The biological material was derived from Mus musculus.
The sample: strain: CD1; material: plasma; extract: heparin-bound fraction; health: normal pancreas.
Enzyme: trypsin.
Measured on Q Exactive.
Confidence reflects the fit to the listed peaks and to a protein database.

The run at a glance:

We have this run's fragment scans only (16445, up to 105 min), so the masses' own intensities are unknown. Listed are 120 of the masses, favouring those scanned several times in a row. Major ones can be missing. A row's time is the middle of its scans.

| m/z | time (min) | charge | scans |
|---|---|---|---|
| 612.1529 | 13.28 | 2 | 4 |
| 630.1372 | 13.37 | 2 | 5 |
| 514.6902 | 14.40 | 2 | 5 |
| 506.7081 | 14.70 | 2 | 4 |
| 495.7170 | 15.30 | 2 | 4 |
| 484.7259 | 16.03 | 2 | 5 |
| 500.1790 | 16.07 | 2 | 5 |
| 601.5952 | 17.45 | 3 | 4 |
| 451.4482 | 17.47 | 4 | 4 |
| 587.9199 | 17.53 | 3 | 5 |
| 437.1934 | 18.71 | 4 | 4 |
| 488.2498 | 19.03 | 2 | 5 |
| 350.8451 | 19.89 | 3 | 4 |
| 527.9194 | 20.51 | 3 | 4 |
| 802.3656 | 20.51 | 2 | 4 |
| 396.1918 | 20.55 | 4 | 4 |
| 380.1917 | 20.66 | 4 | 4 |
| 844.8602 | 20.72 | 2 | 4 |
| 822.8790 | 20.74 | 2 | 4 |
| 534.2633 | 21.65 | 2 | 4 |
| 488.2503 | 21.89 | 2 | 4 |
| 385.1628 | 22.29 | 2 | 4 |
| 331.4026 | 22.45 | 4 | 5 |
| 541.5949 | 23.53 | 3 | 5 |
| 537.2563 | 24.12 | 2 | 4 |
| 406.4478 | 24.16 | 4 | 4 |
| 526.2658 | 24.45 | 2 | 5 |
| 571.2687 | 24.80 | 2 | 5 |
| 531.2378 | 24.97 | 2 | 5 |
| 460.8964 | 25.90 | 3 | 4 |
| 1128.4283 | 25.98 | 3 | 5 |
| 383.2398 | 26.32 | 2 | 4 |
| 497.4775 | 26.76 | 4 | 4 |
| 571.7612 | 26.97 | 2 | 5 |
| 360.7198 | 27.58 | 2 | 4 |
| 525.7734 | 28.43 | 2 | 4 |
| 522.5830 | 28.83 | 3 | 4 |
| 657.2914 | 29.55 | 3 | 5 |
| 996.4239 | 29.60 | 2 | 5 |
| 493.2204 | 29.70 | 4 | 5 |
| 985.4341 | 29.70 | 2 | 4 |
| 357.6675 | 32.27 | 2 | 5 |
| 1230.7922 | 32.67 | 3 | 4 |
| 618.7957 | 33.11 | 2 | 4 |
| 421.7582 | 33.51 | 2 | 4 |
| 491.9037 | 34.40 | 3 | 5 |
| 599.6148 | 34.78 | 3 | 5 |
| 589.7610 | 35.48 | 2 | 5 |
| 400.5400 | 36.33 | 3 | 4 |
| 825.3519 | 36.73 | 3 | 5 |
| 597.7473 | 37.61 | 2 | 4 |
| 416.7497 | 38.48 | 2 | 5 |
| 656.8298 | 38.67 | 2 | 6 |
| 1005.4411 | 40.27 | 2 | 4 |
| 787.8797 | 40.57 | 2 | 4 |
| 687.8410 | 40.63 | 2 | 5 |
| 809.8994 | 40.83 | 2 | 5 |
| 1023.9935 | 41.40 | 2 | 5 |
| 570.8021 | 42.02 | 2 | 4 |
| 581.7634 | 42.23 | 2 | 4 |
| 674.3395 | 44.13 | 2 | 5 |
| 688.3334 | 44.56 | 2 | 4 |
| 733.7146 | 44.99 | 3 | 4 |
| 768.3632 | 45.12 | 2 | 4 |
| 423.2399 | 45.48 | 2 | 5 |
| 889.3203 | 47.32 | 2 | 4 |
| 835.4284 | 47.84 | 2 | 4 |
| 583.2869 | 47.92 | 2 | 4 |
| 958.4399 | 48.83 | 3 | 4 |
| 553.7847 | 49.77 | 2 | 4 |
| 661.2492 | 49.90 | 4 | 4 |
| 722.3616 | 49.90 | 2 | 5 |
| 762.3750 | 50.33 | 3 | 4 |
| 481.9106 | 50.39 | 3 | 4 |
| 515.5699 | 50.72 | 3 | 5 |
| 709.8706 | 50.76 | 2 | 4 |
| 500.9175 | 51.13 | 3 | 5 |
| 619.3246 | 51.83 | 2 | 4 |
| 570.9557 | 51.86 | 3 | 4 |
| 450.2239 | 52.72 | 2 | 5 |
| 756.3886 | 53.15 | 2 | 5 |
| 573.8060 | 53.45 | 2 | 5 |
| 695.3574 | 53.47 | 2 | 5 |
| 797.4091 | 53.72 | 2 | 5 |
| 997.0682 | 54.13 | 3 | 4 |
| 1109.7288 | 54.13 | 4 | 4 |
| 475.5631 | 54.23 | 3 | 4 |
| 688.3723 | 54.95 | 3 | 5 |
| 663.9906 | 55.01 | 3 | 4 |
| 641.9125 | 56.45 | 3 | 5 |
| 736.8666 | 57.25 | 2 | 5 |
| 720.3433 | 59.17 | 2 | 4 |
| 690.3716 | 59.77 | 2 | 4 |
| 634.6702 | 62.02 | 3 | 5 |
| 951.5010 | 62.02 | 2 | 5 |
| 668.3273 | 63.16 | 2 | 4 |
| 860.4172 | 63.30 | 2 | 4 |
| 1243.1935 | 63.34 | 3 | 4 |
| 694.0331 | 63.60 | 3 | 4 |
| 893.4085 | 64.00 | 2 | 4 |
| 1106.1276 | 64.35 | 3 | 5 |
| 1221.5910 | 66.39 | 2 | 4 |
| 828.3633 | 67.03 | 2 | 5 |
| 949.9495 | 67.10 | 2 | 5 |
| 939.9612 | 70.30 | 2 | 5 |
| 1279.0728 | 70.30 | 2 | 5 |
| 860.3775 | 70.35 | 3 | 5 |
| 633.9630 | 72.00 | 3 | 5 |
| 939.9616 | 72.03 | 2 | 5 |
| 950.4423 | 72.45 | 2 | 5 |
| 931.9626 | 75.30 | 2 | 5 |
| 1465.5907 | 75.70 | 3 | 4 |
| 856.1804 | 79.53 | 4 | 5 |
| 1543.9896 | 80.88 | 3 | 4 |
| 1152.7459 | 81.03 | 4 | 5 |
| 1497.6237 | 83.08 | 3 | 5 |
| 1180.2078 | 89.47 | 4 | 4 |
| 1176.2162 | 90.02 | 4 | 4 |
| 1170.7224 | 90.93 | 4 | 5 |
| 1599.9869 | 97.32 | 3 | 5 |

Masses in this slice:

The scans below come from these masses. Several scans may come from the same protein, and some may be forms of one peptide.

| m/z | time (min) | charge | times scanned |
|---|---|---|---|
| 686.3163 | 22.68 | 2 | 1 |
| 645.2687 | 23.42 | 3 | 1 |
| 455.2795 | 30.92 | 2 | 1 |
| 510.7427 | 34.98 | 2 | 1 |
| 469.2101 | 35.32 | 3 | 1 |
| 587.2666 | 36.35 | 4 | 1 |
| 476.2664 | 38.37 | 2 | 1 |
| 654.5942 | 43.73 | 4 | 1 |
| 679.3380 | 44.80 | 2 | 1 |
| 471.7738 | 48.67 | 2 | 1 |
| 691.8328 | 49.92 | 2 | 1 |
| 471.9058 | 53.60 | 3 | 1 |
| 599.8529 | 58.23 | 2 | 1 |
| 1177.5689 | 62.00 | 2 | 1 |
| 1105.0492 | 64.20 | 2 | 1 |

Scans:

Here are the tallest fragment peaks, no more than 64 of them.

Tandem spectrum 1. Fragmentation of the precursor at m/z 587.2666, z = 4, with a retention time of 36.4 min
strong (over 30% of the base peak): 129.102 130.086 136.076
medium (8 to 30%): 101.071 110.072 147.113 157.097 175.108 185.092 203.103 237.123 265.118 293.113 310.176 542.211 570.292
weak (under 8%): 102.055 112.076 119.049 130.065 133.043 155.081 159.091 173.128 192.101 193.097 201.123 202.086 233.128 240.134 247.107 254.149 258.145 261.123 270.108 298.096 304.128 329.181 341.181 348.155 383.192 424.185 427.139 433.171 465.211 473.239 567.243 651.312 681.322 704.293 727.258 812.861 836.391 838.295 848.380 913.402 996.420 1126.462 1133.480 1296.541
Call: GVTTYEASIQYHC(cam)HEPYYK [near certain, 99%]
Fragment ions: [(101.07, "immonium Q"), (102.06, "immonium E"), (110.07, "immonium H"), (129.10, "a2"), (130.09, "y1-NH3"), (133.04, "immonium C(cam)"), (136.08, "immonium Y"), (147.11, "y1"), (157.10, "b2"), (173.13, "int(VT-CO)"), (175.11, "int(TT-CO)"), (185.09, "int(TT-H2O)"), (201.12, "int(VT)"), (203.10, "int(TT)"), (233.13, "int(PY-CO)"), (237.12, "y3 2+"), (240.13, "b3-H2O"), (247.11, "int(TY-H2O)"), (258.15, "b3"), (261.12, "int(PY)"), (265.12, "int(TY)"), (293.11, "int(YE)"), (298.10, "int(HC(cam))"), (310.18, "y2"), (329.18, "int(SIQ)"), (341.18, "b4-H2O"), (424.19, "int(PYY)"), (427.14, "int(C(cam)HE)"), (473.24, "y3"), (567.24, "y8 2+"), (570.29, "y4"), (681.32, "y5-H2O"), (704.29, "y10-NH3 2+"), (812.86, "y12 2+"), (836.39, "y6"), (848.38, "y13 2+"), (996.42, "y7"), (1133.48, "y8"), (1296.54, "y9")]

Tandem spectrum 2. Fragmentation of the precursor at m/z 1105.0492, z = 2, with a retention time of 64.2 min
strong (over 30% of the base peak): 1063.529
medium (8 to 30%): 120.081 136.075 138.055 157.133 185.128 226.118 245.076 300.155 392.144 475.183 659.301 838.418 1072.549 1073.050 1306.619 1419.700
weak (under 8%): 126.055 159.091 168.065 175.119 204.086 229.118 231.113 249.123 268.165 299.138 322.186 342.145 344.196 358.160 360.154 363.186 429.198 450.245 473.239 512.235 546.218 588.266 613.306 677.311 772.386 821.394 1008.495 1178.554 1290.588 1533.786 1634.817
Call: ALDEFTIIQDPQPQYQFR [near certain, 99%]
Fragment ions: [(120.08, "immonium F"), (136.08, "immonium Y"), (157.13, "a2"), (175.12, "y1"), (185.13, "b2"), (226.12, "int(PQ)"), (229.12, "int(LD)"), (231.11, "int(FT-H2O)"), (245.08, "int(DE)"), (249.12, "int(FT)"), (300.16, "b3"), (322.19, "y2"), (358.16, "int(LDE)"), (392.14, "int(DEF)"), (429.20, "b4"), (450.25, "y3"), (613.31, "y4"), (659.30, "b6-H2O"), (677.31, "b6"), (772.39, "b7-H2O"), (821.39, "y6-NH3"), (838.42, "y6"), (1063.53, "y8"), (1178.55, "y9"), (1306.62, "y10"), (1419.70, "y11")]

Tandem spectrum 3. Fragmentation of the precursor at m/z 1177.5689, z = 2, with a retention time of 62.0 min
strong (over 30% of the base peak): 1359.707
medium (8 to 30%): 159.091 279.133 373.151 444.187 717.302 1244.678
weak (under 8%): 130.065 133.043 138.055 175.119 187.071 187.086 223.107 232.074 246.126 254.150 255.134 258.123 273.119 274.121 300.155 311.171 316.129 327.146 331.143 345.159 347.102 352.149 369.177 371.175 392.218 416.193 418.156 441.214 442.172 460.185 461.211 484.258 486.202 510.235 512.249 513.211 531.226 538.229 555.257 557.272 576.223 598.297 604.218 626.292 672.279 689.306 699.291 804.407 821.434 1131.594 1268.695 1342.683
Call: no confident match

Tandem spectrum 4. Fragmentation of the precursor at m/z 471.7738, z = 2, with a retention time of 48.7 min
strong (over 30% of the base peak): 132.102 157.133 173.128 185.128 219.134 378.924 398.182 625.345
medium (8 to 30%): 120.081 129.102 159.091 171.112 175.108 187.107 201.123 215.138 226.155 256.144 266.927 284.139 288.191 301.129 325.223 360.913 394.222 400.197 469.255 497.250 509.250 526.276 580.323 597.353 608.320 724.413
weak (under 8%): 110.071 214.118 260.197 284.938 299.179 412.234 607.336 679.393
Call: KPWNVVSL [near certain, 99%]
Fragment ions: [(132.10, "y1"), (159.09, "immonium W"), (187.11, "int(VS)"), (201.12, "y2-H2O"), (214.12, "int(NV)"), (219.13, "y2"), (226.16, "b2"), (256.14, "int(PW-CO)"), (284.14, "int(PW)"), (301.13, "int(WN)"), (394.22, "b3-H2O"), (398.18, "int(PWN)"), (400.20, "int(WNV)"), (412.23, "b3"), (497.25, "int(PWNV)"), (509.25, "b4-NH3"), (526.28, "b4"), (597.35, "a5"), (607.34, "b5-H2O"), (608.32, "b5-NH3"), (625.35, "b5"), (724.41, "b6")]

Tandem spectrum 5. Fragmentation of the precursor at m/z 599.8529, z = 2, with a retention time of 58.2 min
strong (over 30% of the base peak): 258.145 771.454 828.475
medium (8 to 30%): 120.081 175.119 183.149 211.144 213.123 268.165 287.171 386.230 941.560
Call: EKLGRNVNLR [likely, 70%]
Fragment ions: [(175.12, "y1"), (258.15, "b2"), (386.23, "y6 2+"), (771.45, "y6"), (828.48, "y7"), (941.56, "y8")]

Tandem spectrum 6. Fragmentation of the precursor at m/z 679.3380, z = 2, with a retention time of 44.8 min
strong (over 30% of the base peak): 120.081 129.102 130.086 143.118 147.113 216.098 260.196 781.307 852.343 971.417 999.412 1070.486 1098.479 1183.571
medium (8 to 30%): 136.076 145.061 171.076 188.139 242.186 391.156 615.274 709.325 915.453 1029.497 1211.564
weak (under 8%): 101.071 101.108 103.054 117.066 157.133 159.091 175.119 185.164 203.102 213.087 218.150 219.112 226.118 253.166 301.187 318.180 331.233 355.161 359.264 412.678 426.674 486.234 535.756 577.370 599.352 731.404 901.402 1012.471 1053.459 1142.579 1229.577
Call: SGALNSNDAFVLK + a sodium ion in place of a proton (+21.982 Da) (site open) [very likely, 90%]
Fragment ions: [(101.11, "immonium K"), (117.07, "a2"), (120.08, "immonium F"), (129.10, "y1-H2O"), (130.09, "y1-NH3"), (145.06, "b2"), (147.11, "y1"), (216.10, "b3"), (219.11, "int(AF)"), (242.19, "y2-H2O"), (260.20, "y2"), (318.18, "int(AFV)"), (359.26, "y3"), (577.37, "y5"), (781.31, "b8"), (852.34, "b9"), (915.45, "y8"), (971.42, "a10"), (999.41, "b10"), (1012.47, "y9-NH3"), (1029.50, "y9"), (1070.49, "a11"), (1098.48, "b11"), (1142.58, "y10"), (1183.57, "a12"), (1211.56, "b12")]

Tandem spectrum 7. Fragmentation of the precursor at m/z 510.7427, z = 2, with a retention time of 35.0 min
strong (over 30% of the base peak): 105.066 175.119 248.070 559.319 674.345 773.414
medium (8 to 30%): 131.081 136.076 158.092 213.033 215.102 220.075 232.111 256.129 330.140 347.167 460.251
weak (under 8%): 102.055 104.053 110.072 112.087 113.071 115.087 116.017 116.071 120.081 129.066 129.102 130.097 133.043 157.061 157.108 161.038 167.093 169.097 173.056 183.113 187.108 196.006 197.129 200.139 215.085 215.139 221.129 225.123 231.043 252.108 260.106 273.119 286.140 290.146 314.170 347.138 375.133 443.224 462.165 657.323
Call: SC(cam)VDVLGDR [near certain, 99%]
Fragment ions: [(112.09, "immonium R-NH3"), (133.04, "immonium C(cam)"), (157.11, "y1-H2O"), (158.09, "y1-NH3"), (173.06, "int(GD)"), (175.12, "y1"), (187.11, "int(VD-CO)"), (215.10, "int(VD)"), (220.08, "a2"), (232.11, "int(C(cam)V-CO)"), (248.07, "b2"), (260.11, "int(C(cam)V)"), (273.12, "y2-NH3"), (286.14, "int(LGD)"), (290.15, "y2"), (314.17, "int(VDV)"), (330.14, "y3-NH3"), (347.14, "b3"), (347.17, "y3"), (375.13, "int(C(cam)VD)"), (443.22, "y4-NH3"), (460.25, "y4"), (462.17, "b4"), (559.32, "y5"), (657.32, "y6-NH3"), (674.35, "y6"), (773.41, "y7")]

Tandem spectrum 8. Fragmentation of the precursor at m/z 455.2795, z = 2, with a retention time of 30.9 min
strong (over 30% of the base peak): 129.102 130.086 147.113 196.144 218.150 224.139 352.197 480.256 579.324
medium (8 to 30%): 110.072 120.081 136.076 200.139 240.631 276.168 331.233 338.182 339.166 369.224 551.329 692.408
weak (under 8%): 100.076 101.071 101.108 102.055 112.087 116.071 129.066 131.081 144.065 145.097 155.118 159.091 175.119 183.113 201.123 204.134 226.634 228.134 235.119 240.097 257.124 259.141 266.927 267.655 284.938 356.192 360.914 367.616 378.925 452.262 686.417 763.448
Call: no confident match

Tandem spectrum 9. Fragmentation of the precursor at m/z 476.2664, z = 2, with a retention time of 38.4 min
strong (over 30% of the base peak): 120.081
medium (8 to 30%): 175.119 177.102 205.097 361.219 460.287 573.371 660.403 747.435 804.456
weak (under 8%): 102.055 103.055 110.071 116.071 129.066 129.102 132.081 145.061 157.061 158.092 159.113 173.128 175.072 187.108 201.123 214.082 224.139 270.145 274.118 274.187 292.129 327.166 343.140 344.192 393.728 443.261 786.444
Call: FGSSLVSVR [near certain, 99%]
Fragment ions: [(120.08, "immonium F"), (145.06, "int(GS)"), (157.06, "int(SS-H2O)"), (158.09, "y1-NH3"), (159.11, "int(VS-CO)"), (173.13, "int(SL-CO)"), (175.07, "int(SS)"), (175.12, "y1"), (177.10, "a2"), (187.11, "int(VS)"), (201.12, "int(SL)"), (205.10, "b2"), (274.12, "b3-H2O"), (274.19, "y2"), (292.13, "b3"), (344.19, "y3-NH3"), (361.22, "y3"), (393.73, "y8-H2O 2+"), (443.26, "y4-NH3"), (460.29, "y4"), (573.37, "y5"), (660.40, "y6"), (747.44, "y7"), (786.44, "y8-H2O"), (804.46, "y8")]

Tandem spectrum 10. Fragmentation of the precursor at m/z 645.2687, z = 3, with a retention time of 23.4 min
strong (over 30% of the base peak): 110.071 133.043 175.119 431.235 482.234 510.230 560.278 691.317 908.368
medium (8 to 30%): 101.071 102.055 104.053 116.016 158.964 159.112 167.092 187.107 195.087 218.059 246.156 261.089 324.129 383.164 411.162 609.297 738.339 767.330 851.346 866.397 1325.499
Call: VSEGHVEQC(cam)GC(cam)MEGQAR [near certain, 99%]
Fragment ions: [(101.07, "immonium Q"), (102.06, "immonium E"), (104.05, "immonium M"), (110.07, "immonium H"), (133.04, "immonium C(cam)"), (159.11, "a2"), (167.09, "int(GH-CO)"), (175.12, "y1"), (187.11, "b2"), (195.09, "int(GH)"), (218.06, "int(C(cam)G)"), (246.16, "y2"), (261.09, "int(ME)"), (324.13, "int(EGH)"), (411.16, "int(SEGH)"), (431.24, "y4"), (482.23, "a5"), (510.23, "b5"), (560.28, "y5"), (609.30, "b6"), (691.32, "y6"), (738.34, "b7"), (851.35, "y7"), (866.40, "b8"), (908.37, "y8"), (1325.50, "y11")]

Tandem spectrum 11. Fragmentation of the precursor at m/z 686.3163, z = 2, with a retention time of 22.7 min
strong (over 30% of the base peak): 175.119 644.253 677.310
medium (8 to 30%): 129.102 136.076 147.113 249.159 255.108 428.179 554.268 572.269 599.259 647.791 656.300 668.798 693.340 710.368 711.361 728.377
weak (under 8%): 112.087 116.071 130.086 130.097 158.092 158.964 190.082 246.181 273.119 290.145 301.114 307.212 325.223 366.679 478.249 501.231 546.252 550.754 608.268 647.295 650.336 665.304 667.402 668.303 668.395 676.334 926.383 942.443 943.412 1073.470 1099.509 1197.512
Call: YIETDPANRDR with a sodium ion in place of a proton (+21.982 Da); the site is not settled [very likely, 90%]
Fragment ions: [(112.09, "immonium R-NH3"), (136.08, "immonium Y"), (158.09, "y1-NH3"), (175.12, "y1"), (249.16, "a2"), (273.12, "y2-NH3"), (290.15, "y2"), (428.18, "b3"), (554.27, "int(PANRD)"), (599.26, "b10 2+"), (644.25, "b5"), (677.31, "parent-H2O 2+"), (710.37, "y6-H2O"), (728.38, "y6"), (926.38, "b8"), (1197.51, "b10")]

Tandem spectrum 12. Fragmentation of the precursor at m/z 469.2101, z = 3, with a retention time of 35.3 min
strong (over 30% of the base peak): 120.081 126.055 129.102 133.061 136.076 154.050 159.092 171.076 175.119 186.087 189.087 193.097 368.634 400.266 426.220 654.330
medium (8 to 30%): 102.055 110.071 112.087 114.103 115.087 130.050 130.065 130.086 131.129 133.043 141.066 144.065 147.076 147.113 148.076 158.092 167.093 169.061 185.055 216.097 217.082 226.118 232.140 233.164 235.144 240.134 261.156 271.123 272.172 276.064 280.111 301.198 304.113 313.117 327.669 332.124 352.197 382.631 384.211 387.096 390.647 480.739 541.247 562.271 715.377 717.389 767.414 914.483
Call: SEDC(cam)FILDH(cam)GR [very likely, 90%]
Fragment ions: [(102.06, "immonium E"), (110.07, "immonium H"), (112.09, "immonium R-NH3"), (120.08, "immonium F"), (133.04, "immonium C(cam)"), (158.09, "y1-NH3"), (175.12, "y1"), (189.09, "a2"), (217.08, "b2"), (232.14, "y2"), (304.11, "a3"), (327.67, "y5 2+"), (384.21, "y6 2+"), (426.22, "y3"), (541.25, "y4"), (654.33, "y5"), (767.41, "y6"), (914.48, "y7")]

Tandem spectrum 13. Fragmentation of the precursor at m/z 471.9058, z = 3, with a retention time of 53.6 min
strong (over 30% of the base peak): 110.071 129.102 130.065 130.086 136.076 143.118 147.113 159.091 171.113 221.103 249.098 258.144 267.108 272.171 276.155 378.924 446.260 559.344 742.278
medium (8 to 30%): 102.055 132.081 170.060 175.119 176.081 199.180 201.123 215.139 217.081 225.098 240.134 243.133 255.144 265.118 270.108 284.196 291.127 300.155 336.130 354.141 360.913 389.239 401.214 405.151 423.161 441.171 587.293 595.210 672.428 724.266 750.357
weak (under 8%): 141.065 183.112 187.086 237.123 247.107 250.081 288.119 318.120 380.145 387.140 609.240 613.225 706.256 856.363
Call: EHSSWDLLGLEK [near certain, 99%]
Fragment ions: [(102.06, "a1"), (110.07, "immonium H"), (129.10, "y1-H2O"), (130.09, "y1-NH3"), (143.12, "int(LG-CO)"), (147.11, "y1"), (159.09, "immonium W"), (171.11, "int(LG)"), (215.14, "int(LE-CO)"), (225.10, "int(HS)"), (243.13, "int(LE)"), (249.10, "b2-H2O"), (258.14, "y2-H2O"), (267.11, "b2"), (276.16, "y2"), (284.20, "int(LLG)"), (300.16, "int(GLE)"), (336.13, "b3-H2O"), (354.14, "b3"), (389.24, "y3"), (423.16, "b4-H2O"), (441.17, "b4"), (446.26, "y4"), (559.34, "y5"), (609.24, "b5-H2O"), (672.43, "y6"), (724.27, "b6-H2O"), (742.28, "b6")]

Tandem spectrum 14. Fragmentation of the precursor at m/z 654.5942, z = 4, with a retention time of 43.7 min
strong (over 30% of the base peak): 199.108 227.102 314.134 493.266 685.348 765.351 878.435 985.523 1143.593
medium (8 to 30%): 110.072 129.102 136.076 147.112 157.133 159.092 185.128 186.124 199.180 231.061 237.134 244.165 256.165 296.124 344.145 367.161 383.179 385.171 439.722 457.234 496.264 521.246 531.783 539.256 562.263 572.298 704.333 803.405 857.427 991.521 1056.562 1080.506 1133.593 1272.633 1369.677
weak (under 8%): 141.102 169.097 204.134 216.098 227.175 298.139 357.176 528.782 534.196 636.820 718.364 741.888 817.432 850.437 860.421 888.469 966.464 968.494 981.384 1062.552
Call: VHSQSPEILAALPESAPAVRPTC(cam)GK [near certain, 99%]
Fragment ions: [(110.07, "immonium H"), (129.10, "y1-H2O"), (141.10, "int(AP-CO)"), (147.11, "y1"), (157.13, "int(LA-CO)"), (169.10, "int(AP)"), (185.13, "int(LA)"), (186.12, "y2-H2O"), (199.11, "int(PT)"), (199.18, "int(IL-CO)"), (204.13, "y2"), (216.10, "int(SQ)"), (227.10, "int(PE)"), (227.18, "int(IL)"), (237.13, "b2"), (256.17, "int(LAA)"), (296.12, "int(SPE-H2O)"), (314.13, "int(SPE)"), (383.18, "b7 2+"), (385.17, "int(PESA)"), (439.72, "b8 2+"), (457.23, "y13 3+"), (493.27, "y9 2+"), (496.26, "b9 2+"), (521.25, "b5-H2O"), (528.78, "y10 2+"), (531.78, "b10 2+"), (539.26, "b5"), (562.26, "y5"), (572.30, "y11 2+"), (636.82, "y12 2+"), (685.35, "y13 2+"), (718.36, "y6"), (741.89, "y14 2+"), (765.35, "b7"), (817.43, "y7"), (850.44, "a8"), (860.42, "b8-H2O"), (878.44, "b8"), (888.47, "y8"), (968.49, "y9-NH3"), (985.52, "y9"), (991.52, "b9"), (1056.56, "y10"), (1062.55, "b10"), (1133.59, "b11"), (1143.59, "y11"), (1272.63, "y12"), (1369.68, "y13")]

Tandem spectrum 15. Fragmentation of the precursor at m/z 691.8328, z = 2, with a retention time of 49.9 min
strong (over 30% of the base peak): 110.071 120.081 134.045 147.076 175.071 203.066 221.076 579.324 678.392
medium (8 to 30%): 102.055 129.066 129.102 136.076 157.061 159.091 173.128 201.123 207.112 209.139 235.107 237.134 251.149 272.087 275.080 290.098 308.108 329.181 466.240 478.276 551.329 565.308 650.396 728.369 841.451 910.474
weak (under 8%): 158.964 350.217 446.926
Call: LSGALHVYSFSSD [near certain, 98%]
Fragment ions: [(110.07, "immonium H"), (120.08, "immonium F"), (129.07, "int(GA)"), (134.05, "y1"), (136.08, "immonium Y"), (147.08, "int(SS-CO)"), (157.06, "int(SS-H2O)"), (173.13, "a2"), (175.07, "int(SS)"), (201.12, "b2"), (203.07, "y2-H2O"), (207.11, "int(SF-CO)"), (209.14, "int(HV-CO)"), (221.08, "y2"), (235.11, "int(SF)"), (237.13, "int(HV)"), (251.15, "int(LH)"), (290.10, "y3-H2O"), (308.11, "y3"), (329.18, "b4"), (350.22, "int(LHV)"), (551.33, "a6"), (579.32, "b6"), (650.40, "a7"), (678.39, "b7"), (841.45, "b8"), (910.47, "b9-H2O")]

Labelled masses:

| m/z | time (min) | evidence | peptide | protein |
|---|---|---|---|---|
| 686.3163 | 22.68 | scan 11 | YIETDPANRDR plus a sodium ion in place of a proton (+21.982 Da), site not determined | Gsn |
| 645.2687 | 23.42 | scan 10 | VSEGHVEQC(cam)GC(cam)MEGQAR | Hgfac |
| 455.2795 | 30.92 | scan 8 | unlabelled | - |
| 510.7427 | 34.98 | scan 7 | SC(cam)VDVLGDR | C9 |
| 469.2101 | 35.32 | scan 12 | SEDC(cam)FILDH(cam)GR | Gsn |
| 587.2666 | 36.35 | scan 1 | GVTTYEASIQYHC(cam)HEPYYK | C1ra (or a close relative) |
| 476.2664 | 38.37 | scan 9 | FGSSLVSVR | Gpld1 |
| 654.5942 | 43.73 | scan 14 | VHSQSPEILAALPESAPAVRPTC(cam)GK | Hgfac |
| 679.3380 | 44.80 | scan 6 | SGALNSNDAFVLK, carrying a sodium ion in place of a proton (+21.982 Da) at an undetermined site | Gsn |
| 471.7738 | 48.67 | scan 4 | KPWNVVSL | C9 |
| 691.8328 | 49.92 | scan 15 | LSGALHVYSFSSD | Gpld1 |
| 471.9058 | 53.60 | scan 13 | EHSSWDLLGLEK | Ptprf |
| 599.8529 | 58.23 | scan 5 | EKLGRNVNLR (uncertain) | Smc2, if the peptide is right |
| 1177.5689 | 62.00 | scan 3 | unlabelled | - |
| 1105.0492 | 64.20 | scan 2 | ALDEFTIIQDPQPQYQFR | C1ra (or a close relative) |

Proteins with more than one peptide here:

- Scans 1 and 2: 2 peptides of Complement C1r-A subcomponent (C1ra, Q8CG16). These scans cover residues 313-330 and 393-411 of its 707 residues. Each could also come from a close relative.
- Scans 4 and 7: 2 peptides of Complement component C9 (C9, P06683). These scans cover residues 75-83 and 191-198 of its 548 residues.
- Scans 6, 11 and 12: 3 peptides of Gelsolin (Gsn, P13020). These scans cover residues 326-336, 583-595 and 728-738 of its 780 residues.
- Scans 9 and 15: 2 peptides of Phosphatidylinositol-glycan-specific phospholipase D (Gpld1, O70362). These scans cover residues 797-805 and 825-837 of its 837 residues.
- Scans 10 and 14: 2 peptides of Hepatocyte growth factor activator serine protease (Hgfac, Q8VCS4). These scans cover residues 217-233 and 370-394 of its 653 residues.